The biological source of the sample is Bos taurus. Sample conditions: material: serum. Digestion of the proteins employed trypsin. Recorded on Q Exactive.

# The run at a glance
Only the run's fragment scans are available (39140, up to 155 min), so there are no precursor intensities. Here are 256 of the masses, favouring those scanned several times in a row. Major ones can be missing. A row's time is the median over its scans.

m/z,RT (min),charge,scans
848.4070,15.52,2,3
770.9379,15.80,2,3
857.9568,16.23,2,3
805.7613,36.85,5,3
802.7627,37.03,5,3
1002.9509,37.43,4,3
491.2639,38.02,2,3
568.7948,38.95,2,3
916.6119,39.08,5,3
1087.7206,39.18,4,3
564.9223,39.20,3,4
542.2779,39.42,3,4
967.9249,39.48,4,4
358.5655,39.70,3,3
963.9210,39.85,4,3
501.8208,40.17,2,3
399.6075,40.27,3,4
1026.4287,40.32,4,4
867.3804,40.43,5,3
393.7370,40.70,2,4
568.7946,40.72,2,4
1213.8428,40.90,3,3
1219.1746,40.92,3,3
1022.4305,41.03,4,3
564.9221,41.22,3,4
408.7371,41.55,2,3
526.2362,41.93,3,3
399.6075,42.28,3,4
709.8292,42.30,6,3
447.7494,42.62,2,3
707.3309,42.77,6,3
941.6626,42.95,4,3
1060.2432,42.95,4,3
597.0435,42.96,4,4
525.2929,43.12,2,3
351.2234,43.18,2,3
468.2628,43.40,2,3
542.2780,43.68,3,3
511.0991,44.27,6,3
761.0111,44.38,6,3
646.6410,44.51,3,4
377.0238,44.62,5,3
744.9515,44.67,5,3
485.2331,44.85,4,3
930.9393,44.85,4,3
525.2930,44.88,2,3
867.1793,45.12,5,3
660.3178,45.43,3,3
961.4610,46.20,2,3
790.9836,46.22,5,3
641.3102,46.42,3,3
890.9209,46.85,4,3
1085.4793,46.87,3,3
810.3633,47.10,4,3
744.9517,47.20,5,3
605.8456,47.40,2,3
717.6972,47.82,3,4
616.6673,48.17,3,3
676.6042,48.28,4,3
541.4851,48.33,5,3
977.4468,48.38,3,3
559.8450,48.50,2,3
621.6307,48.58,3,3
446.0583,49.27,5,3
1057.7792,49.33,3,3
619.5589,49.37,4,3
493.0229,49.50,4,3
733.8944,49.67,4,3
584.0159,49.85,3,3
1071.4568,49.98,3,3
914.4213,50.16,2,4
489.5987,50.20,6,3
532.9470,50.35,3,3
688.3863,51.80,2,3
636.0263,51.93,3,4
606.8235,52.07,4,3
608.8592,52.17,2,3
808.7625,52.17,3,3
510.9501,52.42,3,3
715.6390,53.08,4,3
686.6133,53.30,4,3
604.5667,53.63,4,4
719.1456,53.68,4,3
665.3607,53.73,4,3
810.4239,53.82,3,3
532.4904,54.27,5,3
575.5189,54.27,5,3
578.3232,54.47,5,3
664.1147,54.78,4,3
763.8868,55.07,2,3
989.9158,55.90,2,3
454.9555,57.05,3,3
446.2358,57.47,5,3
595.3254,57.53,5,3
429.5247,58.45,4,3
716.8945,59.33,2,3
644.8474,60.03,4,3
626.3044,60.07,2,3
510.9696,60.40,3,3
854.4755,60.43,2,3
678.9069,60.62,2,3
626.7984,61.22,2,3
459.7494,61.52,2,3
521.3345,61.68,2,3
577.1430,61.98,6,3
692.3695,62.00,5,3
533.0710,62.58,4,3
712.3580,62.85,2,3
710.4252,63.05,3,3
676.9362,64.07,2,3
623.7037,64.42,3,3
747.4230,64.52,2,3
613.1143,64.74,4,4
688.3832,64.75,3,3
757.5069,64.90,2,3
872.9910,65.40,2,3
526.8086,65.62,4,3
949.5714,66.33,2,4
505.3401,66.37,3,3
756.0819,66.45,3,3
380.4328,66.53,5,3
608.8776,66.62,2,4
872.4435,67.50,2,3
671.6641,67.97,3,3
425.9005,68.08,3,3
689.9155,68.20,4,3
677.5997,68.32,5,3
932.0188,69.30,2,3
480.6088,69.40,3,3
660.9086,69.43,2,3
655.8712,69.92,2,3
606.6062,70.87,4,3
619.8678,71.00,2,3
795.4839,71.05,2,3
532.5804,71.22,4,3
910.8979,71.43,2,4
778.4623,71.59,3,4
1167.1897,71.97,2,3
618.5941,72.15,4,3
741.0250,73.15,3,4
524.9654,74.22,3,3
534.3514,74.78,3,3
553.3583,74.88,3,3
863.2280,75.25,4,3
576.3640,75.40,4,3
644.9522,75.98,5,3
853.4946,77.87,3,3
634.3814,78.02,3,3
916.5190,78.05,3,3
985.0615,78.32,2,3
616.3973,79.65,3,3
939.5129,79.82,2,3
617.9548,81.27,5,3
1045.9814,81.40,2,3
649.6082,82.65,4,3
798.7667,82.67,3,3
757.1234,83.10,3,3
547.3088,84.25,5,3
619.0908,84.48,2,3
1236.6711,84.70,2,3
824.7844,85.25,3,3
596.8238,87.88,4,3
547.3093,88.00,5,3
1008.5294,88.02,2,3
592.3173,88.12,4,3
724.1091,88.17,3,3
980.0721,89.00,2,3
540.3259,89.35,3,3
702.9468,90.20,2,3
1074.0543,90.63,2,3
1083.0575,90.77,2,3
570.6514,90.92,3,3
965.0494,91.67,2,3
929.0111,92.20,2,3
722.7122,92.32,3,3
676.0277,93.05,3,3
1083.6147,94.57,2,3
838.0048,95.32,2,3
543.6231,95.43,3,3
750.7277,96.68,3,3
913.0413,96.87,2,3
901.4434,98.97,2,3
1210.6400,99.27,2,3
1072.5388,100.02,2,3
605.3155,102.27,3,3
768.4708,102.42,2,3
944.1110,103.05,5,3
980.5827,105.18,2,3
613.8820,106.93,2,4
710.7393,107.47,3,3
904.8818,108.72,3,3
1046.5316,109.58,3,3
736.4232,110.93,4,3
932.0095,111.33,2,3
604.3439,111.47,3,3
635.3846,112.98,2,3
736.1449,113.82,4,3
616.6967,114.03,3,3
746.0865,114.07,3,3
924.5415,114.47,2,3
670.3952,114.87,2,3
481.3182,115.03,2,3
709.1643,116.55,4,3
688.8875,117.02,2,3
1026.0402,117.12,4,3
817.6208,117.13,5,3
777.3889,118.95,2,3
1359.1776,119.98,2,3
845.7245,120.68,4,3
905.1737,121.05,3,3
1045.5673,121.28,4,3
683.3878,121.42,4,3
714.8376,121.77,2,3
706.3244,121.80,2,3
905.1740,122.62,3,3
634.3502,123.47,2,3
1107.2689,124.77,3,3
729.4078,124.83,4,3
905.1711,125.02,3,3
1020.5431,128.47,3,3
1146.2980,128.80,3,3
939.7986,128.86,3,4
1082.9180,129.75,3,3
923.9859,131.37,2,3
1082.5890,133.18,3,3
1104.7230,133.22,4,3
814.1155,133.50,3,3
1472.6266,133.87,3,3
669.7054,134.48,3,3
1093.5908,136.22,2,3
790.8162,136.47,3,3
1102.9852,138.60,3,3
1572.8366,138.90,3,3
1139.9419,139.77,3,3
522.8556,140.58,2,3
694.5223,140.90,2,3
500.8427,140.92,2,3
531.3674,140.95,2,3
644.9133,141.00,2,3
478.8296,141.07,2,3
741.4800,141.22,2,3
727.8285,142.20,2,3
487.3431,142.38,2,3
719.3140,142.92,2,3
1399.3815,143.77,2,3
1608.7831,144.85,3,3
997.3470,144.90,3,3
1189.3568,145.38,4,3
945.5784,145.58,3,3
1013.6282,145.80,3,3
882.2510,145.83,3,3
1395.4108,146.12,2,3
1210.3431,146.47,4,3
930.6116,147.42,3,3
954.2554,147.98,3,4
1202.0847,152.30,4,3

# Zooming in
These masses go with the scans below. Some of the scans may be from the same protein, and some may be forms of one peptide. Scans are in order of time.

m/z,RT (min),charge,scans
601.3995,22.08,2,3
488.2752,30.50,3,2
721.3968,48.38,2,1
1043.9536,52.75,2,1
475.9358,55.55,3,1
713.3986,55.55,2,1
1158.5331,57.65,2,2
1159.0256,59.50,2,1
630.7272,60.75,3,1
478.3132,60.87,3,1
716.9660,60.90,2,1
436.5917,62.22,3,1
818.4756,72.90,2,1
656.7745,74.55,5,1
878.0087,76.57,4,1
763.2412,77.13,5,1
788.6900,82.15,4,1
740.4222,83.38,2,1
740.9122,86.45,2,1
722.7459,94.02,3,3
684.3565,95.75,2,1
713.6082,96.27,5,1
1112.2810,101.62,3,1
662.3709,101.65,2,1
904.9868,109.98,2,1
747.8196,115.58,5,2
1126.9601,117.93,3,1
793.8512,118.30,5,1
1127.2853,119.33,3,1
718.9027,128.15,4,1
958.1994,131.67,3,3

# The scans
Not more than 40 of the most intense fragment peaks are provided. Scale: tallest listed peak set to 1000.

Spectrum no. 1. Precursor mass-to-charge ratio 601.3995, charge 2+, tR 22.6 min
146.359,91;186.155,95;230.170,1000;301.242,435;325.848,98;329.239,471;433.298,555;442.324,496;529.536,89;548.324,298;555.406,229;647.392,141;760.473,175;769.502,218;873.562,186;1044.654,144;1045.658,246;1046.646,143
Putative peptide: (tmt)-VLLVDGK(tmt) - 0.99
Source protein: Alpha-2-macroglobulin (A2M, Q7SIH1)
Interpreted peaks:
433.298  y_2 +GK(tmt)
548.324  y_3 +D
647.392  y_4 +V
760.473  y_5 +L
873.562  y_6 +L
329.239  b_1 +(tmt)-V
442.324  b_2 +L
555.406  b_3 +L
769.502  b_5 +VD
301.242  a_1
230.170  tag ion

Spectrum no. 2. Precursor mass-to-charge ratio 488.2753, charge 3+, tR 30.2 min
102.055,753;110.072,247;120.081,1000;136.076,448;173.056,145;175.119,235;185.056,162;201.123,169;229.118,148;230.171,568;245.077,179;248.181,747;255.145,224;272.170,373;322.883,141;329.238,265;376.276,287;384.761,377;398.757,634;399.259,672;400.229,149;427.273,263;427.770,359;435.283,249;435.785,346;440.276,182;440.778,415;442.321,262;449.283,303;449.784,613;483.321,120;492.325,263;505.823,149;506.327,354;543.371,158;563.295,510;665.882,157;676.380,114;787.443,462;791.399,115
Putative peptide: (tmt)-VLTEDIYQPR - 0.99
Source protein: a variant or close relative of Alpha-2-macroglobulin (A2M, Q7SIH1)
Interpreted peaks:
175.119  y_1 +R
272.170  y_2 +P
400.229  y_3 +Q
563.295  y_4 +Y
676.380  y_5 +I
791.399  y_6 +D
329.238  b_1 +(tmt)-V
442.321  b_2 +L
543.371  b_3 +T
787.443  b_5 +ED
255.145  y_2-NH3
102.055  immonium E
136.076  immonium Y
230.171  tag ion

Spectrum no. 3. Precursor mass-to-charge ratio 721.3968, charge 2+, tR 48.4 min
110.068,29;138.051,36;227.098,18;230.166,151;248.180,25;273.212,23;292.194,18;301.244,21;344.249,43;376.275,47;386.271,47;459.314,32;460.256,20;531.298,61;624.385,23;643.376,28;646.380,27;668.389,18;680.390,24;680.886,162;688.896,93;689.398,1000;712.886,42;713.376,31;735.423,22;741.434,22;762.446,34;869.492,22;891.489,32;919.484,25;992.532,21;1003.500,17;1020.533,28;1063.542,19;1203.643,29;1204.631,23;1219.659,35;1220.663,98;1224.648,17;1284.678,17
Putative peptide: (tmt)-RQEFEM(ox)K(tmt) - 0.90
Source protein: Alpha-2-macroglobulin (A2M, Q7SIH1)
Interpreted peaks:
376.275  y_1 +K(tmt)
386.271  b_1 +(tmt)-R
643.376  b_3 +QE
919.484  b_5 +FE
459.314  y_2-CH4SO
735.423  y_4-CH4SO
891.489  a_5
689.398  prec-CH4SO++
712.886  prec-NH3++

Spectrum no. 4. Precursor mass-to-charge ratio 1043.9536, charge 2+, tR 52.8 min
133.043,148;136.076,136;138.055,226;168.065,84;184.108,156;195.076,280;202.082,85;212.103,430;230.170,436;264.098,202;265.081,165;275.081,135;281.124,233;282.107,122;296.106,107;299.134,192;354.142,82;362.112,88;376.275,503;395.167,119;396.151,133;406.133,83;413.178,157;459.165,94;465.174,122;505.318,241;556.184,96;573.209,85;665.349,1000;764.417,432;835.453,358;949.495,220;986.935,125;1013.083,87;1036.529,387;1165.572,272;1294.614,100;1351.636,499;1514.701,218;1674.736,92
Putative peptide: NPSNC(cam)YGEESNAVC(cam)EK(tmt) - 0.99
Source protein: Alpha-2-macroglobulin (A2M, Q7SIH1)
Interpreted peaks:
376.275  y_1 +K(tmt)
505.318  y_2 +E
665.349  y_3 +C(cam)
764.417  y_4 +V
835.453  y_5 +A
949.495  y_6 +N
1036.529  y_7 +S
1165.572  y_8 +E
1294.614  y_9 +E
1351.636  y_10 +G
1514.701  y_11 +Y
1674.736  y_12 +C(cam)
986.935  y_15++ +PSN
212.103  b_2 +NP
299.134  b_3 +S
413.178  b_4 +N
573.209  b_5 +C(cam)
195.076  b_2-NH3
281.124  b_3-H2O
282.107  b_3-NH3
395.167  b_4-H2O
396.151  b_4-NH3
556.184  b_5-NH3
184.108  a_2
202.082  int SN
275.081  int NC(cam)
362.112  int SNC(cam)
459.165  int PSNC(cam)
133.043  immonium C(cam)
136.076  immonium Y
230.170  tag ion

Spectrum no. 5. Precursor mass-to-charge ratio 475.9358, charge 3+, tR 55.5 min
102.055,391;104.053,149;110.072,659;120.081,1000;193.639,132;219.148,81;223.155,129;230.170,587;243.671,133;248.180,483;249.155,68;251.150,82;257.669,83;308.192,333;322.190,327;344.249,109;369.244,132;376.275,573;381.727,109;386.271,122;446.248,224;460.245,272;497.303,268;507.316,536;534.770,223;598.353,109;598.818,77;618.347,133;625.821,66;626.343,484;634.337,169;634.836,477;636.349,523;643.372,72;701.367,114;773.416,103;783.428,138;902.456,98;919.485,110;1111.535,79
Against scan 3, this peptide measures about 15.99 Da lighter. Shared peaks include scan 3's b_1, b_3, b_5 and y_1.
Putative peptide: (tmt)-RQEFEMK(tmt) - 0.99
Source protein: Alpha-2-macroglobulin (A2M, Q7SIH1)
Interpreted peaks:
376.275  y_1 +K(tmt)
507.316  y_2 +M
783.428  y_4 +FE
386.271  b_1 +(tmt)-R
193.639  b_1++
257.669  b_2++ +Q
643.372  b_3 +E
322.190  b_3++
919.485  b_5 +FE
460.245  b_5++
618.347  y_3-H2O
497.303  b_2-NH3
249.155  b_2-NH3++
626.343  b_3-NH3
773.416  b_4-NH3
902.456  b_5-NH3
102.055  immonium E
104.053  immonium M
120.081  immonium F
230.170  tag ion

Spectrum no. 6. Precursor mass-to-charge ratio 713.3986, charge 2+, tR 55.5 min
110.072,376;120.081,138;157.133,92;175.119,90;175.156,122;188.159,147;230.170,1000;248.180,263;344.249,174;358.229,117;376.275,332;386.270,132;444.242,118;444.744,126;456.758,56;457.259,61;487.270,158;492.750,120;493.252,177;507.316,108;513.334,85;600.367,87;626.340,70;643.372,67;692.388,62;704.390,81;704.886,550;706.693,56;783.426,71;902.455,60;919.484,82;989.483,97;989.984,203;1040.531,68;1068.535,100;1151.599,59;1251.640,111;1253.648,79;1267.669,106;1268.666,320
The same neutral mass as scan 5, at another charge and at about the same time. The peaks in common include that scan's b_1, b_3, b_5, y_1, y_2 and y_4.
Putative peptide: (tmt)-RQEFEMK(tmt) - 0.95
Source protein: Alpha-2-macroglobulin (A2M, Q7SIH1)
Interpreted peaks:
376.275  y_1 +K(tmt)
507.316  y_2 +M
783.426  y_4 +FE
1040.531  y_6 +QE
386.270  b_1 +(tmt)-R
643.372  b_3 +QE
919.484  b_5 +FE
626.340  b_3-NH3
902.455  b_5-NH3
704.390  prec-H2O++
704.886  prec-NH3++
120.081  immonium F
230.170  tag ion

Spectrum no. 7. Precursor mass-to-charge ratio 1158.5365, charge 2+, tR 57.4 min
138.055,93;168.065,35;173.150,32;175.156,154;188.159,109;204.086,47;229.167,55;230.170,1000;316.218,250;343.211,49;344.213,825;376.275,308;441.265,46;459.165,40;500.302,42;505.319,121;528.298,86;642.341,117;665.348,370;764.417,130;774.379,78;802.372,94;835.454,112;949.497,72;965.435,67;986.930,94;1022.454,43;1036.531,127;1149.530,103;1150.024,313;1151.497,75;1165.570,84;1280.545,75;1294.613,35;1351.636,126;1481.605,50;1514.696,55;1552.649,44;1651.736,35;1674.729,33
Relative to scan 4, this peptide measures about 229.17 Da heavier. Recurring here: that scan's y_6, y_7, y_8, y_9, y_10, y_11, y_12 and y_15++. Shifted by that mass: that scan's b_2 to 441.265, b_3 to 528.298, b_4 to 642.341, b_5 to 802.372.
Putative peptide: (tmt)-NPSNC(cam)YGEESNAVC(cam)EK(tmt) - 0.99
Source protein: Alpha-2-macroglobulin (A2M, Q7SIH1)
Interpreted peaks:
376.275  y_1 +K(tmt)
505.319  y_2 +E
665.348  y_3 +C(cam)
764.417  y_4 +V
835.454  y_5 +A
949.497  y_6 +N
1036.531  y_7 +S
1165.570  y_8 +E
1294.613  y_9 +E
1351.636  y_10 +G
1514.696  y_11 +Y
1674.729  y_12 +C(cam)
986.930  y_15++ +PSN
344.213  b_1 +(tmt)-N
441.265  b_2 +P
528.298  b_3 +S
642.341  b_4 +N
802.372  b_5 +C(cam)
965.435  b_6 +Y
1022.454  b_7 +G
1151.497  b_8 +E
1280.545  b_9 +E
1481.605  b_11 +SN
1552.649  b_12 +A
316.218  a_1
500.302  a_3
774.379  a_5
1149.530  prec-H2O++
1150.024  prec-NH3++
459.165  int PSNC(cam)
230.170  tag ion

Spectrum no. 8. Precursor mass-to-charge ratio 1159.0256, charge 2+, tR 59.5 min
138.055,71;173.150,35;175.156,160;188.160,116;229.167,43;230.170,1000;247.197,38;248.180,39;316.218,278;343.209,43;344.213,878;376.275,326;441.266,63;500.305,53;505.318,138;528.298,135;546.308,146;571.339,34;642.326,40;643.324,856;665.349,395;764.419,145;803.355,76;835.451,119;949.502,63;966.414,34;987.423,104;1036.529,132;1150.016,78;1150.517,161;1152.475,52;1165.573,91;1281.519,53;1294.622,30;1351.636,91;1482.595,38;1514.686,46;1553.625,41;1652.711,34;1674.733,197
Compared with scan 7, the neutral mass is about 0.98 Da heavier. Recurring here: that scan's y_5, y_6, y_7, y_8, y_9, y_10, y_11 and y_12. Shifted by that mass: scan 7's b_4 to 643.324, b_5 to 803.355, b_6 to 966.414, b_8 to 1152.475, b_9 to 1281.519.
Putative peptide: (tmt)-NPSN(deam)C(cam)YGEESNAVC(cam)EK(tmt) - 0.99
Source protein: Alpha-2-macroglobulin (A2M, Q7SIH1)
Interpreted peaks:
376.275  y_1 +K(tmt)
505.318  y_2 +E
665.349  y_3 +C(cam)
764.419  y_4 +V
835.451  y_5 +A
949.502  y_6 +N
1036.529  y_7 +S
1165.573  y_8 +E
1294.622  y_9 +E
1351.636  y_10 +G
1514.686  y_11 +Y
1674.733  y_12 +C(cam)
987.423  y_15++ +PSN(deam)
344.213  b_1 +(tmt)-N
441.266  b_2 +P
528.298  b_3 +S
643.324  b_4 +N(deam)
803.355  b_5 +C(cam)
966.414  b_6 +Y
1152.475  b_8 +GE
1281.519  b_9 +E
1482.595  b_11 +SN
1553.625  b_12 +A
1652.711  b_13 +V
316.218  a_1
500.305  a_3
1150.016  prec-H2O++
1150.517  prec-NH3++
230.170  tag ion

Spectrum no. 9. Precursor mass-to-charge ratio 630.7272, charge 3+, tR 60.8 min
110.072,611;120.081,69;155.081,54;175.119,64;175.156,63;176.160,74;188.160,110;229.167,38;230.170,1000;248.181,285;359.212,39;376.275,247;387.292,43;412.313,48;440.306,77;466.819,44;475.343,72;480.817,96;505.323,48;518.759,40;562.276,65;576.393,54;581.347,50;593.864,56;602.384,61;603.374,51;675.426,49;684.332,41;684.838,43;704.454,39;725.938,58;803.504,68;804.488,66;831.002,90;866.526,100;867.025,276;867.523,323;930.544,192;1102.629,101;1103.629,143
Putative peptide: (tmt)-PIYK(tmt)PEQTVK(tmt) - 0.99
Source protein: Alpha-2-macroglobulin (A2M, Q7SIH1)
Interpreted peaks:
376.275  y_1 +K(tmt)
475.343  y_2 +V
576.393  y_3 +T
704.454  y_4 +Q
930.544  y_6 +PE
725.938  y_8++ +YK(tmt)
440.306  b_2 +(tmt)-PI
603.374  b_3 +Y
480.817  b_4++ +K(tmt)
593.864  b_6++ +PE
412.313  a_2
230.170  tag ion

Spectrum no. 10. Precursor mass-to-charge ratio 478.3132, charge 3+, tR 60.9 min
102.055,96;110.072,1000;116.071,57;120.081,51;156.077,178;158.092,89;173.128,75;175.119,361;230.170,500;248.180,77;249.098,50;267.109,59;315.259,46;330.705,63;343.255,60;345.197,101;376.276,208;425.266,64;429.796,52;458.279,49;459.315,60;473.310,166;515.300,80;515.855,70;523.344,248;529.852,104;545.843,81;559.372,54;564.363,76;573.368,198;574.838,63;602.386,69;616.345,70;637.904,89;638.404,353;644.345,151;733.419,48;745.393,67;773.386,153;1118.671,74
Putative peptide: (tmt)-IK(tmt)GTSLSIR - 0.99
Source protein: Alpha-2-macroglobulin (A2M, Q7SIH1)
Interpreted peaks:
175.119  y_1 +R
733.419  y_7
545.843  y_8++ +K(tmt)
343.255  b_1 +(tmt)-I
429.796  b_4++ +K(tmt)GT
473.310  b_5++ +S
529.852  b_6++ +L
573.368  b_7++ +S
158.092  y_1-NH3
564.363  b_7-H2O++
315.259  a_1
230.170  tag ion

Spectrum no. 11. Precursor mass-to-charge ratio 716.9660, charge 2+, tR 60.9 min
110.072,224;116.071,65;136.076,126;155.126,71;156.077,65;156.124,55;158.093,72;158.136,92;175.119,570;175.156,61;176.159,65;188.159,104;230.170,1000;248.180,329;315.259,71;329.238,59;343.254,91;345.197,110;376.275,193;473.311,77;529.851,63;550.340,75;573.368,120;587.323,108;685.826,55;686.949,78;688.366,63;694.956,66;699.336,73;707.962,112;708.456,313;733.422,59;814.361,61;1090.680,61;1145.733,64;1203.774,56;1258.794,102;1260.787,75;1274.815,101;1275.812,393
Same neutral mass as scan 10, in a different charge state and at about the same time. The peaks in common include scan 10's b_1, b_5++, b_6++, b_7++, y_1 and y_7.
Putative peptide: (tmt)-IK(tmt)GTSLSIR - 0.99
Source protein: Alpha-2-macroglobulin (A2M, Q7SIH1)
Interpreted peaks:
175.119  y_1 +R
733.422  y_7
1090.680  y_8 +K(tmt)
343.254  b_1 +(tmt)-I
473.311  b_5++
529.851  b_6++ +L
1145.733  b_7 +S
573.368  b_7++
158.093  y_1-NH3
315.259  a_1
707.962  prec-H2O++
708.456  prec-NH3++
230.170  tag ion

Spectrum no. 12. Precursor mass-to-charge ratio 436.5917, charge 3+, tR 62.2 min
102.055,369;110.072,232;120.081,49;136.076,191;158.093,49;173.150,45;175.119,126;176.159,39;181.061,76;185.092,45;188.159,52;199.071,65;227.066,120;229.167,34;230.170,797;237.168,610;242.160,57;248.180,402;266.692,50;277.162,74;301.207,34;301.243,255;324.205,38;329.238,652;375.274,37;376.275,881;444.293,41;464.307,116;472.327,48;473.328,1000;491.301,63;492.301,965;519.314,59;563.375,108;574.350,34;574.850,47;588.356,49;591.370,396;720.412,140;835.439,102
Putative peptide: (tmt)-VYVEDPK(tmt) - 0.99
Source protein: Alpha-2-macroglobulin (A2M, Q7SIH1)
Interpreted peaks:
376.275  y_1 +K(tmt)
473.328  y_2 +P
237.168  y_2++
588.356  y_3 +D
329.238  b_1 +(tmt)-V
492.301  b_2 +Y
591.370  b_3 +V
720.412  b_4 +E
835.439  b_5 +D
301.243  a_1
464.307  a_2
563.375  a_3
102.055  immonium E
136.076  immonium Y
230.170  tag ion

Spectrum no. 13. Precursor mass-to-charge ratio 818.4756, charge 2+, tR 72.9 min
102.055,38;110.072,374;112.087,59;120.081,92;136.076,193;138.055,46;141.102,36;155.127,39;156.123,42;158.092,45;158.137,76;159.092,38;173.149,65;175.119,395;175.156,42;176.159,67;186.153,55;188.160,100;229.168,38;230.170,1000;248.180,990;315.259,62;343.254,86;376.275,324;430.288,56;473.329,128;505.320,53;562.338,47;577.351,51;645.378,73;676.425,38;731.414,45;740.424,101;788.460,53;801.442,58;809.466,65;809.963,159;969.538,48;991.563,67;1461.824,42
Putative peptide: (tmt)-LSFVTVDSNLRR - 0.99
Source protein: Alpha-2-macroglobulin (A2M, Q7SIH1)
Interpreted peaks:
175.119  y_1 +R
645.378  y_5
343.254  b_1 +(tmt)-L
430.288  b_2 +S
577.351  b_3 +F
676.425  b_4 +V
991.563  b_7 +TVD
1461.824  b_11
731.414  b_11++
158.092  y_1-NH3
315.259  a_1
809.466  prec-H2O++
809.963  prec-NH3++
112.087  immonium R-NH3
120.081  immonium F
230.170  tag ion

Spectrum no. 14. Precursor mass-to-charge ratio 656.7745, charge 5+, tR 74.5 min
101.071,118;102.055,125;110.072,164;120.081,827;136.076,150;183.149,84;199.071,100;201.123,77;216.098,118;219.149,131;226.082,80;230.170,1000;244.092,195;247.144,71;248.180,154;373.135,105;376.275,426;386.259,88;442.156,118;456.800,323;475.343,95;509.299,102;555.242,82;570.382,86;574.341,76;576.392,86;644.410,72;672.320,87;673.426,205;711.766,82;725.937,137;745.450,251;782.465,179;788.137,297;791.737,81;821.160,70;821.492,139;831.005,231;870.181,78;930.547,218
Compared with scan 9, the neutral mass is about 1389.68 Da heavier. Shared peaks include scan 9's y_1, y_2, y_3, y_6 and y_8++.
Putative peptide: NEESLVFVQTDK(tmt)PIYK(tmt)PEQTVK(tmt) - 0.99
Source protein: Alpha-2-macroglobulin (A2M, Q7SIH1)
Interpreted peaks:
376.275  y_1 +K(tmt)
475.343  y_2 +V
576.392  y_3 +T
930.547  y_6 +PEQ
644.410  y_7++ +K(tmt)
725.937  y_8++ +Y
831.005  y_10++ +PI
673.426  y_11+++ +K(tmt)
711.766  y_12+++ +D
745.450  y_13+++ +T
788.137  y_14+++ +Q
821.160  y_15+++ +V
870.181  y_16+++ +F
244.092  b_2 +NE
373.135  b_3 +E
672.320  b_6 +SLV
226.082  b_2-H2O
442.156  b_4-H2O
555.242  b_5-H2O
216.098  a_2
201.123  int SL
219.149  int VF-CO
247.144  int VF
574.341  int TDK(tmt)
101.071  immonium Q
102.055  immonium E
120.081  immonium F
136.076  immonium Y
230.170  tag ion
821.492  y_15+++ 13C

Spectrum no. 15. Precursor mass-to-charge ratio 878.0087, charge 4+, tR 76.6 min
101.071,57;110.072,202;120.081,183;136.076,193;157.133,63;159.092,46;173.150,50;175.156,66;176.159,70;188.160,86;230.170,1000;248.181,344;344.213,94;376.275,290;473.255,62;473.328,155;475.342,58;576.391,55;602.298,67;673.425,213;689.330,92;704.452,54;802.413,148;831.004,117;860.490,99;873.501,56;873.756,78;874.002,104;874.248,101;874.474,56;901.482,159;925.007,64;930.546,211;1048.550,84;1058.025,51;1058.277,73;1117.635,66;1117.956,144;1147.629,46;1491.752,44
Compared with scan 14, the neutral mass is about 229.17 Da heavier. Recurring here: that scan's y_1, y_2, y_3, y_6, y_10++ and y_11+++. Shifted by that mass: that scan's b_2 to 473.255, b_3 to 602.298, b_6 to 901.482.
Putative peptide: (tmt)-NEESLVFVQTDK(tmt)PIYK(tmt)PEQTVK(tmt) - 0.99
Source protein: Alpha-2-macroglobulin (A2M, Q7SIH1)
Interpreted peaks:
376.275  y_1 +K(tmt)
475.342  y_2 +V
576.391  y_3 +T
704.452  y_4 +Q
930.546  y_6 +PE
831.004  y_10++
673.425  y_11+++ +K(tmt)
344.213  b_1 +(tmt)-N
473.255  b_2 +E
602.298  b_3 +E
689.330  b_4 +S
802.413  b_5 +L
901.482  b_6 +V
1048.550  b_7 +F
1147.629  b_8 +V
1491.752  b_11 +QTD
925.007  b_12++ +K(tmt)
860.490  b_16+++
873.501  prec-H2O++++
873.756  prec-NH3++++
101.071  immonium Q
120.081  immonium F
136.076  immonium Y
230.170  tag ion
874.002  prec-NH3++++ 13C
874.248  prec-NH3++++ 13C2

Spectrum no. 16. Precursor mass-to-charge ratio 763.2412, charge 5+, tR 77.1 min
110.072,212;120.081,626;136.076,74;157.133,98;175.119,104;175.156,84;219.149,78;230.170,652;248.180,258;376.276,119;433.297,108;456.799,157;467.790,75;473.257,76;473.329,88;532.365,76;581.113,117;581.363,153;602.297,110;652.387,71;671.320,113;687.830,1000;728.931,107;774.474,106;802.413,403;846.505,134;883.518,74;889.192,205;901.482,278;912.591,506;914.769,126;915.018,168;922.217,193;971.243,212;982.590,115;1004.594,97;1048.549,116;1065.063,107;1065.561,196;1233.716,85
Against scan 15, the neutral mass is about 303.16 Da heavier. Shared peaks include that scan's b_2, b_3, b_5, b_6 and b_7. Shifted by that mass, divided by the ion's charge: that scan's y_6 to 1233.716 (y_8 here), y_10++ to 982.590 (y_12++ here).
Putative peptide: (tmt)-NEESLVFVQTDK(tmt)PIYK(tmt)PEQTVK(tmt)FR - 0.90
Source protein: Alpha-2-macroglobulin (A2M, Q7SIH1)
Interpreted peaks:
175.119  y_1 +R
1233.716  y_8
982.590  y_12++
846.505  y_15+++ +TDK(tmt)
889.192  y_16+++ +Q
922.217  y_17+++ +V
971.243  y_18+++ +F
473.257  b_2 +(tmt)-NE
602.297  b_3 +E
802.413  b_5 +SL
901.482  b_6 +V
1048.549  b_7 +F
671.320  b_4-H2O
120.081  immonium F
136.076  immonium Y
230.170  tag ion

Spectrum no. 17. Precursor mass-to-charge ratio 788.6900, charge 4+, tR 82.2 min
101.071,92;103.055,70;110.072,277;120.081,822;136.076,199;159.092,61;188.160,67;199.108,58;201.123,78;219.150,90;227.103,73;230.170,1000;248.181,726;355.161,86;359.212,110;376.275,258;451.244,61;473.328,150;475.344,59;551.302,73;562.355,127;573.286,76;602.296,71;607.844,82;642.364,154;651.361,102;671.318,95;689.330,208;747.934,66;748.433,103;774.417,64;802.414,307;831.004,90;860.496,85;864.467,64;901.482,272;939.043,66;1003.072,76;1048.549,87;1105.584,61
Against scan 15, the neutral mass is about 357.27 Da lighter. Recurring here: that scan's b_3, b_4, b_5, b_6, b_7 and b_16+++. Shifted by that mass: scan 15's y_6 to 573.286 (y_5 here).
Putative peptide: (tmt)-NEESLVFVQTDK(tmt)PIYK(tmt)PEQTV - 0.90
Source protein: Alpha-2-macroglobulin (A2M, Q7SIH1)
Interpreted peaks:
573.286  y_5
831.004  y_10++
939.043  y_12++ +TD
1003.072  y_13++ +Q
602.296  b_3 +(tmt)-NEE
689.330  b_4 +S
802.414  b_5 +L
901.482  b_6 +V
1048.549  b_7 +F
860.496  b_16+++
201.123  y_2-H2O
671.318  b_4-H2O
774.417  a_5
355.161  int PEQ
101.071  immonium Q
120.081  immonium F
136.076  immonium Y
230.170  tag ion

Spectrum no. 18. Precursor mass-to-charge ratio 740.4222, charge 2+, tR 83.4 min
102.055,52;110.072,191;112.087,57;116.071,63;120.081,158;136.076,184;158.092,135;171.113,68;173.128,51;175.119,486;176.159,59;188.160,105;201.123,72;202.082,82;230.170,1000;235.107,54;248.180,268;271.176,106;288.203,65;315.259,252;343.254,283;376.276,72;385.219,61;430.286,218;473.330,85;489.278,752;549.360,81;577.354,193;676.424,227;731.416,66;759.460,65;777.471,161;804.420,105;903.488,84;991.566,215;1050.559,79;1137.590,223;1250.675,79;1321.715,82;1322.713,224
Relative to scan 13, this peptide measures about 156.11 Da lighter. Recurring here: that scan's b_1, b_2, b_3, b_4, b_7 and y_1. Moved by the same mass: scan 13's y_5 to 489.278 (y_4 here).
Putative peptide: (tmt)-LSFVTVDSNLR - 0.99
Source protein: Alpha-2-macroglobulin (A2M, Q7SIH1)
Interpreted peaks:
175.119  y_1 +R
288.203  y_2 +L
489.278  y_4 +SN
804.420  y_7 +TVD
903.488  y_8 +V
1050.559  y_9 +F
1137.590  y_10 +S
343.254  b_1 +(tmt)-L
430.286  b_2 +S
577.354  b_3 +F
676.424  b_4 +V
777.471  b_5 +T
991.566  b_7 +VD
158.092  y_1-NH3
271.176  y_2-NH3
385.219  y_3-NH3
759.460  b_5-H2O
315.259  a_1
549.360  a_3
731.416  prec-H2O++
173.128  int VT-CO
201.123  int VT
202.082  int SN
235.107  int SF
112.087  immonium R-NH3
120.081  immonium F
230.170  tag ion

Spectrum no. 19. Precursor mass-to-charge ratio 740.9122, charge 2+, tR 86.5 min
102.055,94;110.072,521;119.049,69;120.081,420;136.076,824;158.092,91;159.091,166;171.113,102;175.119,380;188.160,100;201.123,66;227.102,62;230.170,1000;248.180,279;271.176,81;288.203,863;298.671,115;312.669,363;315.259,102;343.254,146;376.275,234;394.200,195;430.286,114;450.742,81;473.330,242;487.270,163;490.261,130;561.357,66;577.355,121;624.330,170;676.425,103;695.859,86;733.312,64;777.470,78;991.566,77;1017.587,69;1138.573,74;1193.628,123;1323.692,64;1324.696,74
Compared with scan 18, this peptide measures about 0.98 Da heavier. Recurring here: scan 18's b_1, b_2, b_3, b_4, b_5, b_7, y_1 and y_2. Shifted by that mass: scan 18's y_4 to 490.261, y_10 to 1138.573.
Putative peptide: (tmt)-LSFVTVDSN(deam)LR - 0.99
Source protein: Alpha-2-macroglobulin (A2M, Q7SIH1)
Interpreted peaks:
175.119  y_1 +R
288.203  y_2 +L
490.261  y_4 +SN(deam)
1138.573  y_10
343.254  b_1 +(tmt)-L
430.286  b_2 +S
577.355  b_3 +F
676.425  b_4 +V
777.470  b_5 +T
991.566  b_7 +VD
1193.628  b_9 +SN(deam)
158.092  y_1-NH3
271.176  y_2-NH3
394.200  y_7-H2O++
315.259  a_1
120.081  immonium F
230.170  tag ion

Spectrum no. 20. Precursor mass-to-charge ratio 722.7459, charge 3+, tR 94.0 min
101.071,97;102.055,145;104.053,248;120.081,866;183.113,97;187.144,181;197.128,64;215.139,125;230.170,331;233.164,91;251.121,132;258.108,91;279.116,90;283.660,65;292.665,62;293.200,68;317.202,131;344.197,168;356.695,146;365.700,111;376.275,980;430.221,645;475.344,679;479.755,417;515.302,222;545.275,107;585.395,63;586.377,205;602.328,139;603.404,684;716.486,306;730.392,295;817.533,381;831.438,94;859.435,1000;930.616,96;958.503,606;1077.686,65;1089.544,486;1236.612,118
Putative peptide: (tmt)-SPTSQEVMFLTIQVK(tmt) - 0.99
Source protein: Alpha-2-macroglobulin (A2M, Q7SIH1)
Interpreted peaks:
376.275  y_1 +K(tmt)
475.344  y_2 +V
603.404  y_3 +Q
716.486  y_4 +I
817.533  y_5 +T
930.616  y_6 +L
1077.686  y_7 +F
317.202  b_1 +(tmt)-S
515.302  b_3 +PT
602.328  b_4 +S
730.392  b_5 +Q
859.435  b_6 +E
958.503  b_7 +V
1089.544  b_8 +M
1236.612  b_9 +F
585.395  y_3-H2O
586.377  y_3-NH3
831.438  a_6
187.144  int LT-CO
197.128  int LT-H2O
215.139  int LT
251.121  int MF-CO
258.108  int QE
279.116  int MF
101.071  immonium Q
102.055  immonium E
104.053  immonium M
120.081  immonium F
230.170  tag ion

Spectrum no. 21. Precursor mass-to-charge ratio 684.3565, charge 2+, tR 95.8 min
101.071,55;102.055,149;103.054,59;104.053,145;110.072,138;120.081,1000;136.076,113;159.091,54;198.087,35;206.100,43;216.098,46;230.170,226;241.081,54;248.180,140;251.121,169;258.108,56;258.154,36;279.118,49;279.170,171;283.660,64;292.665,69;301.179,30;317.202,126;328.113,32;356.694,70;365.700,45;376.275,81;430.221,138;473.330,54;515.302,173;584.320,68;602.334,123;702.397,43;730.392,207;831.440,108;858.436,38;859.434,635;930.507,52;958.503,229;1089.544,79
Compared with scan 20, the neutral mass is about 798.52 Da lighter. Shared peaks include that scan's b_1, b_3, b_4, b_5, b_6, b_7 and b_8. Moved by the same mass: scan 20's y_7 to 279.170 (y_2 here).
Putative peptide: (tmt)-SPTSQEVMFL - 0.99
Source protein: Alpha-2-macroglobulin (A2M, Q7SIH1)
Interpreted peaks:
279.170  y_2 +FL
317.202  b_1 +(tmt)-S
515.302  b_3 +PT
602.334  b_4 +S
730.392  b_5 +Q
859.434  b_6 +E
958.503  b_7 +V
1089.544  b_8 +M
584.320  b_4-H2O
702.397  a_5
831.440  a_6
930.507  a_7
198.087  int SQ-H2O
216.098  int SQ
251.121  int MF-CO
258.108  int QE
279.118  int MF
101.071  immonium Q
102.055  immonium E
104.053  immonium M
120.081  immonium F
230.170  tag ion

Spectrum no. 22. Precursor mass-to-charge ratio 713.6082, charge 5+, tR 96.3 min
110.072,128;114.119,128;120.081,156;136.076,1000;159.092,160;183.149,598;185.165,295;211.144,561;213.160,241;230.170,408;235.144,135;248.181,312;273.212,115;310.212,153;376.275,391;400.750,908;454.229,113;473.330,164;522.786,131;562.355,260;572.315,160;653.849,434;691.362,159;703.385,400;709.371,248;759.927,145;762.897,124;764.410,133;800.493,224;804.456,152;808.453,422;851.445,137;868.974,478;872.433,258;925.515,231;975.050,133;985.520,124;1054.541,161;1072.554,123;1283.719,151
Putative peptide: (tmt)-IVLLDESFHPLNELVPLVYVEDPK(tmt)GNR - 0.90
Source protein: Alpha-2-macroglobulin (A2M, Q7SIH1)
Interpreted peaks:
800.493  y_5
400.750  y_5++
522.786  y_7++ +ED
572.315  y_8++ +V
653.849  y_9++ +Y
703.385  y_10++ +V
759.927  y_11++ +L
808.453  y_12++ +P
1283.719  b_9
804.456  b_12++ +PLN
868.974  b_13++ +E
925.515  b_14++ +L
975.050  b_15++ +V
183.149  int PL-CO
185.165  int VL-CO
211.144  int PL
213.160  int VL
310.212  int LVP
454.229  int PLNE
110.072  immonium H
120.081  immonium F
136.076  immonium Y
230.170  tag ion

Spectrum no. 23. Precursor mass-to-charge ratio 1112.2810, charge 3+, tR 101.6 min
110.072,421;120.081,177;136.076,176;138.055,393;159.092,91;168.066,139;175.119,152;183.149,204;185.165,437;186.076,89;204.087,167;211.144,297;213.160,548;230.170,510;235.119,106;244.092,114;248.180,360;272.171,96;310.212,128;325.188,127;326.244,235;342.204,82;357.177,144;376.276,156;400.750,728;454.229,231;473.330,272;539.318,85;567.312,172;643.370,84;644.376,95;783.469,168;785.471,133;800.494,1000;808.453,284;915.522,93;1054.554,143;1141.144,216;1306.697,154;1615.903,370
Relative to scan 22, the neutral mass is about 229.18 Da lighter. The peaks in common include that scan's y_5, y_5++ and y_12++. Moved by the same mass: scan 22's b_9 to 1054.554.
Putative peptide: IVLLDESFHPLNELVPLVYVEDPK(tmt)GNR - 0.90
Source protein: Alpha-2-macroglobulin (A2M, Q7SIH1)
Interpreted peaks:
175.119  y_1 +R
800.494  y_5
400.750  y_5++
915.522  y_6 +D
1306.697  y_9 +YVE
1615.903  y_12 +PLV
808.453  y_12++
1141.144  y_18++
213.160  b_2 +IV
326.244  b_3 +L
1054.554  b_9
783.469  y_5-NH3
185.165  a_2
183.149  int PL-CO
211.144  int PL
235.119  int HP
244.092  int NE
310.212  int LVP
325.188  int PLN
342.204  int LLD
357.177  int LNE
454.229  int PLNE
567.312  int PLNEL
110.072  immonium H
120.081  immonium F
136.076  immonium Y
230.170  tag ion

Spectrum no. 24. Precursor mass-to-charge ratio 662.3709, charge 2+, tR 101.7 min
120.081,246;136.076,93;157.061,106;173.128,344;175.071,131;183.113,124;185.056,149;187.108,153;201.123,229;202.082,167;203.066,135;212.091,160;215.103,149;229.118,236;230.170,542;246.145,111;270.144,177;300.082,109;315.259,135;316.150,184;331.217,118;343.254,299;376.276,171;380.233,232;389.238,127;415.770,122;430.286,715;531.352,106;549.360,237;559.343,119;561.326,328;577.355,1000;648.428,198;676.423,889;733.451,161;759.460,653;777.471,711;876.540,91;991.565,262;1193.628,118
Compared with scan 18, the neutral mass is about 156.10 Da lighter. Recurring here: that scan's b_1, b_2, b_3, b_4, b_5 and b_7.
Putative peptide: (tmt)-LSFVTVDSNL - 0.99
Source protein: Alpha-2-macroglobulin (A2M, Q7SIH1)
Interpreted peaks:
246.145  y_2 +NL
343.254  b_1 +(tmt)-L
430.286  b_2 +S
577.355  b_3 +F
676.423  b_4 +V
777.471  b_5 +T
876.540  b_6 +V
991.565  b_7 +D
229.118  y_2-NH3
316.150  y_3-NH3
559.343  b_3-H2O
759.460  b_5-H2O
315.259  a_1
549.360  a_3
648.428  a_4
173.128  int VT-CO
175.071  int DS-CO
183.113  int VT-H2O
185.056  int DS-H2O
187.108  int VD-CO
201.123  int VT
202.082  int SN
203.066  int DS
215.103  int VD
120.081  immonium F
230.170  tag ion

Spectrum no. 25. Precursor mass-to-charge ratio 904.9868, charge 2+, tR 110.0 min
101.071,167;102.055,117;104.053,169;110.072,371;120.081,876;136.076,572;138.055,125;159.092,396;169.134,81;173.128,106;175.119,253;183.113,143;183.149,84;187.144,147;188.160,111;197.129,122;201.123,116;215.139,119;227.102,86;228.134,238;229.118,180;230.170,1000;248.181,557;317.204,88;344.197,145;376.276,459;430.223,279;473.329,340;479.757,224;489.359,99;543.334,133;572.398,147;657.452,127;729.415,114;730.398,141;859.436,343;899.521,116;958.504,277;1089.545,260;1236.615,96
Compared with scan 20, this peptide measures about 357.26 Da lighter. Recurring here: scan 20's b_1, b_5, b_6, b_7, b_8 and b_9.
Putative peptide: (tmt)-SPTSQEVMFLTIQV - 0.90
Source protein: Alpha-2-macroglobulin (A2M, Q7SIH1)
Interpreted peaks:
317.204  b_1 +(tmt)-S
730.398  b_5
859.436  b_6 +E
958.504  b_7 +V
1089.545  b_8 +M
1236.615  b_9 +F
228.134  y_2-H2O
229.118  y_2-NH3
101.071  immonium Q
102.055  immonium E
104.053  immonium M
120.081  immonium F
230.170  tag ion

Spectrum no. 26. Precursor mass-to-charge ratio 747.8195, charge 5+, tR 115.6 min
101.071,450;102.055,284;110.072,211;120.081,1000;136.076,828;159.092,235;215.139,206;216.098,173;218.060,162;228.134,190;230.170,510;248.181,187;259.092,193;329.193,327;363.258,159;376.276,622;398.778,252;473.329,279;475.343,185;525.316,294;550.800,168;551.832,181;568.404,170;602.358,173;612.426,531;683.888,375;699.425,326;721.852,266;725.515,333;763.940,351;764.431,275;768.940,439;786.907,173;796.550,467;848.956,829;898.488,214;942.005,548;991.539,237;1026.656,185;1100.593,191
Putative peptide: MPK(tmt)IITILEEEVQVSVC(cam)GLYTYGK(tmt)PVPGR - 0.90
Source protein: Alpha-2-macroglobulin (A2M, Q7SIH1)
Interpreted peaks:
329.193  y_3 +PGR
525.316  y_5 +PV
551.832  y_8++ +YGK(tmt)
602.358  y_9++ +T
683.888  y_10++ +Y
768.940  y_12++ +GL
848.956  y_13++ +C(cam)
898.488  y_14++ +V
942.005  y_15++ +S
991.539  y_16++ +V
1026.656  b_7
763.940  b_11++
215.139  int IT
218.060  int C(cam)G
228.134  int VQ
259.092  int EE
568.404  int PK(tmt)I
101.071  immonium Q
102.055  immonium E
136.076  immonium Y
230.170  tag ion

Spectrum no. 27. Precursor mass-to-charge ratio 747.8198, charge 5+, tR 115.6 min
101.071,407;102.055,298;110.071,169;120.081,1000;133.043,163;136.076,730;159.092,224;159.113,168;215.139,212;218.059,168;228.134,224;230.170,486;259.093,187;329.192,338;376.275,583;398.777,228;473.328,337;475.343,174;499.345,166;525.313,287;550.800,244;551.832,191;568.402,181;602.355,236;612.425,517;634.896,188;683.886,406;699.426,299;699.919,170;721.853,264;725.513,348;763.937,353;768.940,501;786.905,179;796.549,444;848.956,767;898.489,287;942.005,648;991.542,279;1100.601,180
The same precursor as scan 26 and at about the same time. Recurring here: that scan's y_8++, y_9++, y_10++, y_12++, y_13++, y_14++, y_15++ and y_16++.
Putative peptide: MPK(tmt)IITILEEEVQVSVC(cam)GLYTYGK(tmt)PVPGR - 0.90
Source protein: Alpha-2-macroglobulin (A2M, Q7SIH1)
Interpreted peaks:
329.192  y_3 +PGR
525.313  y_5 +PV
551.832  y_8++ +YGK(tmt)
602.355  y_9++ +T
683.886  y_10++ +Y
768.940  y_12++ +GL
848.956  y_13++ +C(cam)
898.489  y_14++ +V
942.005  y_15++ +S
991.542  y_16++ +V
634.896  b_9++
763.937  b_11++ +EE
215.139  int IT
218.059  int C(cam)G
228.134  int VQ
259.093  int EE
568.402  int PK(tmt)I
101.071  immonium Q
102.055  immonium E
133.043  immonium C(cam)
136.076  immonium Y
230.170  tag ion

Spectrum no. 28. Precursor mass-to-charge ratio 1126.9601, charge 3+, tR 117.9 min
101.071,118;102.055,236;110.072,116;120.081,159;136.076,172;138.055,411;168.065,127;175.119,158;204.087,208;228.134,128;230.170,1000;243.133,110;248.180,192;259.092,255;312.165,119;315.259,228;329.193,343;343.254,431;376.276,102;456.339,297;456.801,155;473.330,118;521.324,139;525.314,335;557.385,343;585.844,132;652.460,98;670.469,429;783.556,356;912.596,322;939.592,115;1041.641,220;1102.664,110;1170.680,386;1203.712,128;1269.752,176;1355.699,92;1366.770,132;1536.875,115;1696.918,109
Compared with scan 26, the neutral mass is about 356.20 Da lighter. Recurring here: scan 26's y_3 and y_5. Shifted by that mass: scan 26's b_7 to 670.469 (b_4 here).
Putative peptide: (tmt)-IITILEEEVQVSVC(cam)GLYTYGK(tmt)PVPGR - 0.99
Source protein: Alpha-2-macroglobulin (A2M, Q7SIH1)
Interpreted peaks:
175.119  y_1 +R
329.193  y_3 +PG
525.314  y_5 +PV
939.592  y_7 +GK(tmt)
1102.664  y_8 +Y
1203.712  y_9 +T
1366.770  y_10 +Y
1536.875  y_12 +GL
1696.918  y_13 +C(cam)
343.254  b_1 +(tmt)-I
456.339  b_2 +I
557.385  b_3 +T
670.469  b_4 +I
783.556  b_5 +L
912.596  b_6 +E
1041.641  b_7 +E
1170.680  b_8 +E
1269.752  b_9 +V
312.165  y_3-NH3
652.460  b_4-H2O
315.259  a_1
228.134  int VQ
243.133  int LE
259.092  int EE
101.071  immonium Q
102.055  immonium E
136.076  immonium Y
230.170  tag ion

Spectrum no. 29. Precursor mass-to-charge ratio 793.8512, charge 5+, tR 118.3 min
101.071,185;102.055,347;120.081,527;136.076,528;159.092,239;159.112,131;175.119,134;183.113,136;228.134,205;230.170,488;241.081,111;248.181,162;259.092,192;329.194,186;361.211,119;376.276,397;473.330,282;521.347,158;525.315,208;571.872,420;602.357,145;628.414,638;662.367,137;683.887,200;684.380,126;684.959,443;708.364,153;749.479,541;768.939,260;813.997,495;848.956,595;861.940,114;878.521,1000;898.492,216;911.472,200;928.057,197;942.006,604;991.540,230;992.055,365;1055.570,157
Putative peptide: (tmt)-MPK(tmt)IITILEEEVQVSVC(cam)GLYTYGK(tmt)PVPGR at M+1 - 0.99
Source protein: Alpha-2-macroglobulin (A2M, Q7SIH1)
Interpreted peaks:
175.119  y_1 +R
329.194  y_3 +PG
525.315  y_5 +PV
602.357  y_9++
683.887  y_10++ +Y
768.939  y_12++ +GL
848.956  y_13++ +C(cam)
898.492  y_14++ +V
942.006  y_15++ +S
991.540  y_16++ +V
1055.570  y_17++ +Q
361.211  b_1 +(tmt)-M
521.347  b_5++
571.872  b_6++ +T
628.414  b_7++ +I
684.959  b_8++ +L
749.479  b_9++ +E
813.997  b_10++ +E
878.521  b_11++ +E
928.057  b_12++ +V
228.134  int VQ
241.081  int EE-H2O
259.092  int EE
101.071  immonium Q
102.055  immonium E
136.076  immonium Y
230.170  tag ion

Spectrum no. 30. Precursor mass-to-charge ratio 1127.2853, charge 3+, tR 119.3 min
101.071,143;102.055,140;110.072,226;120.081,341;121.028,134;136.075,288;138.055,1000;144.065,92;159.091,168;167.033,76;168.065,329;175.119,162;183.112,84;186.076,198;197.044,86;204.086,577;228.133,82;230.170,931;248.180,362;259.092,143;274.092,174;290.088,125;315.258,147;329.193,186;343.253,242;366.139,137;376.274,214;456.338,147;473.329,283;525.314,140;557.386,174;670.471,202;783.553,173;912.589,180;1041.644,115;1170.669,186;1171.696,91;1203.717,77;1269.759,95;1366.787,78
Putative peptide: (tmt)-IITILEEEVQ(deam)VSVC(cam)GLYTYGK(tmt)PVPGR - 0.40
Source protein: Alpha-2-macroglobulin (A2M, Q7SIH1), if the peptide is right
Interpreted peaks:
175.119  y_1 +R
329.193  y_3 +PG
525.314  y_5 +PV
1203.717  y_9
343.253  b_1 +(tmt)-I
456.338  b_2 +I
557.386  b_3 +T
670.471  b_4 +I
783.553  b_5 +L
912.589  b_6 +E
1041.644  b_7 +E
1170.669  b_8 +E
1269.759  b_9 +V
315.258  a_1
102.055  immonium E
136.075  immonium Y
230.170  tag ion

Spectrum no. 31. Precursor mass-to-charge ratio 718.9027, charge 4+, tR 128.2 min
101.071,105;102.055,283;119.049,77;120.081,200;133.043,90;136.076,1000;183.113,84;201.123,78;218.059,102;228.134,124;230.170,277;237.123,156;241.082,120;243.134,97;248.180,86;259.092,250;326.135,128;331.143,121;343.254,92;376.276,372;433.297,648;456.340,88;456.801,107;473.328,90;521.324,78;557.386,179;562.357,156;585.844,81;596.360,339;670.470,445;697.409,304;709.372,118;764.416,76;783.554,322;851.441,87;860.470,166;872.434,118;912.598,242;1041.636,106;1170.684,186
Compared with scan 28, the neutral mass is about 506.28 Da lighter. Recurring here: that scan's b_1, b_2, b_3, b_4, b_5, b_6, b_7 and b_8.
Putative peptide: (tmt)-IITILEEEVQVSVC(cam)GLYTYGK(tmt) - 0.99
Source protein: Alpha-2-macroglobulin (A2M, Q7SIH1)
Interpreted peaks:
376.276  y_1 +K(tmt)
433.297  y_2 +G
596.360  y_3 +Y
697.409  y_4 +T
860.470  y_5 +Y
343.254  b_1 +(tmt)-I
456.340  b_2 +I
557.386  b_3 +T
670.470  b_4 +I
783.554  b_5 +L
912.598  b_6 +E
1041.636  b_7 +E
1170.684  b_8 +E
218.059  int C(cam)G
228.134  int VQ
241.082  int EE-H2O
243.134  int LE
259.092  int EE
331.143  int C(cam)GL
101.071  immonium Q
102.055  immonium E
133.043  immonium C(cam)
136.076  immonium Y
230.170  tag ion

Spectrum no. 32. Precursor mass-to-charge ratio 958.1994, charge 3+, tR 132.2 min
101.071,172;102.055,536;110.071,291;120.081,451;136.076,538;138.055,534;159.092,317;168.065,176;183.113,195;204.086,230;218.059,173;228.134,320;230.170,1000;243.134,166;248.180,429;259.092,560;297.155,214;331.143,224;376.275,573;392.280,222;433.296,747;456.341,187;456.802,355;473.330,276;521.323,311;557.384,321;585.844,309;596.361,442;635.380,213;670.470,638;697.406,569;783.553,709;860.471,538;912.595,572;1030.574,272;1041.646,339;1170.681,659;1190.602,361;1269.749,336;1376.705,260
The same neutral mass as scan 31, in a different charge state, but 4 min later. The peaks in common include scan 31's b_6, b_7, b_8, y_1, y_2, y_3, y_4 and y_5.
Putative peptide: (tmt)-IITILEEEVQVSVC(cam)GLYTYGK(tmt) - 0.99
Source protein: Alpha-2-macroglobulin (A2M, Q7SIH1)
Interpreted peaks:
376.275  y_1 +K(tmt)
433.296  y_2 +G
596.361  y_3 +Y
697.406  y_4 +T
860.471  y_5 +Y
1030.574  y_7 +GL
1190.602  y_8 +C(cam)
1376.705  y_10 +SV
456.341  b_2 +(tmt)-II
557.384  b_3 +T
670.470  b_4 +I
783.553  b_5 +L
912.595  b_6 +E
1041.646  b_7 +E
1170.681  b_8 +E
1269.749  b_9 +V
218.059  int C(cam)G
228.134  int VQ
243.134  int LE
259.092  int EE
331.143  int C(cam)GL
101.071  immonium Q
102.055  immonium E
136.076  immonium Y
230.170  tag ion

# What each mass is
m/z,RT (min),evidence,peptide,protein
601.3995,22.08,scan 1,(tmt)-VLLVDGK(tmt),A2M
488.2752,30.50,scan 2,(tmt)-VLTEDIYQPR,a variant or close relative of A2M
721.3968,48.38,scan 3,(tmt)-RQEFEM(ox)K(tmt),A2M
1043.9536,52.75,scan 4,NPSNC(cam)YGEESNAVC(cam)EK(tmt),A2M
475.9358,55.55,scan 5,(tmt)-RQEFEMK(tmt),A2M
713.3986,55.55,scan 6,(tmt)-RQEFEMK(tmt),A2M
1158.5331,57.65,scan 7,(tmt)-NPSNC(cam)YGEESNAVC(cam)EK(tmt),A2M
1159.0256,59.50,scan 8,(tmt)-NPSN(deam)C(cam)YGEESNAVC(cam)EK(tmt),A2M
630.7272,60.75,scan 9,(tmt)-PIYK(tmt)PEQTVK(tmt),A2M
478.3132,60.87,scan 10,(tmt)-IK(tmt)GTSLSIR,A2M
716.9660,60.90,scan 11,(tmt)-IK(tmt)GTSLSIR,A2M
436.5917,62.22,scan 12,(tmt)-VYVEDPK(tmt),A2M
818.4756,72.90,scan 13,(tmt)-LSFVTVDSNLRR,A2M
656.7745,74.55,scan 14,NEESLVFVQTDK(tmt)PIYK(tmt)PEQTVK(tmt),A2M
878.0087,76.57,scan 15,(tmt)-NEESLVFVQTDK(tmt)PIYK(tmt)PEQTVK(tmt),A2M
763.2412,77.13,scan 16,(tmt)-NEESLVFVQTDK(tmt)PIYK(tmt)PEQTVK(tmt)FR,A2M
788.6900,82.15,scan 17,(tmt)-NEESLVFVQTDK(tmt)PIYK(tmt)PEQTV,A2M
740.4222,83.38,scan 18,(tmt)-LSFVTVDSNLR,A2M
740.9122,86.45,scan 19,(tmt)-LSFVTVDSN(deam)LR,A2M
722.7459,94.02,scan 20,(tmt)-SPTSQEVMFLTIQVK(tmt),A2M
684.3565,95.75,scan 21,(tmt)-SPTSQEVMFL,A2M
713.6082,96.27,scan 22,(tmt)-IVLLDESFHPLNELVPLVYVEDPK(tmt)GNR,A2M
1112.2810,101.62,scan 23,IVLLDESFHPLNELVPLVYVEDPK(tmt)GNR,A2M
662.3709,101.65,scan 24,(tmt)-LSFVTVDSNL,A2M
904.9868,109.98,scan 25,(tmt)-SPTSQEVMFLTIQV,A2M
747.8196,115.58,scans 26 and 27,MPK(tmt)IITILEEEVQVSVC(cam)GLYTYGK(tmt)PVPGR,A2M
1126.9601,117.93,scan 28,(tmt)-IITILEEEVQVSVC(cam)GLYTYGK(tmt)PVPGR,A2M
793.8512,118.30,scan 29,(tmt)-MPK(tmt)IITILEEEVQVSVC(cam)GLYTYGK(tmt)PVPGR at M+1,A2M
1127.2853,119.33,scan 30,(tmt)-IITILEEEVQ(deam)VSVC(cam)GLYTYGK(tmt)PVPGR (only a guess),"A2M, if the peptide is right"
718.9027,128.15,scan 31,(tmt)-IITILEEEVQVSVC(cam)GLYTYGK(tmt),A2M
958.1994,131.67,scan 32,(tmt)-IITILEEEVQVSVC(cam)GLYTYGK(tmt),A2M

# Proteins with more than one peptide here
- Scans 1, 2, 3, 4, 5, 6, 7, 8, 9, 10, 11, 12, 13, 14, 15, 16, 17, 18, 19, 20, 21, 22, 23, 24, 25, 26, 27, 28, 29, 31 and 32: 20 peptides of Alpha-2-macroglobulin (A2M, Q7SIH1) or of its close relatives. Scan 30 may belong here too.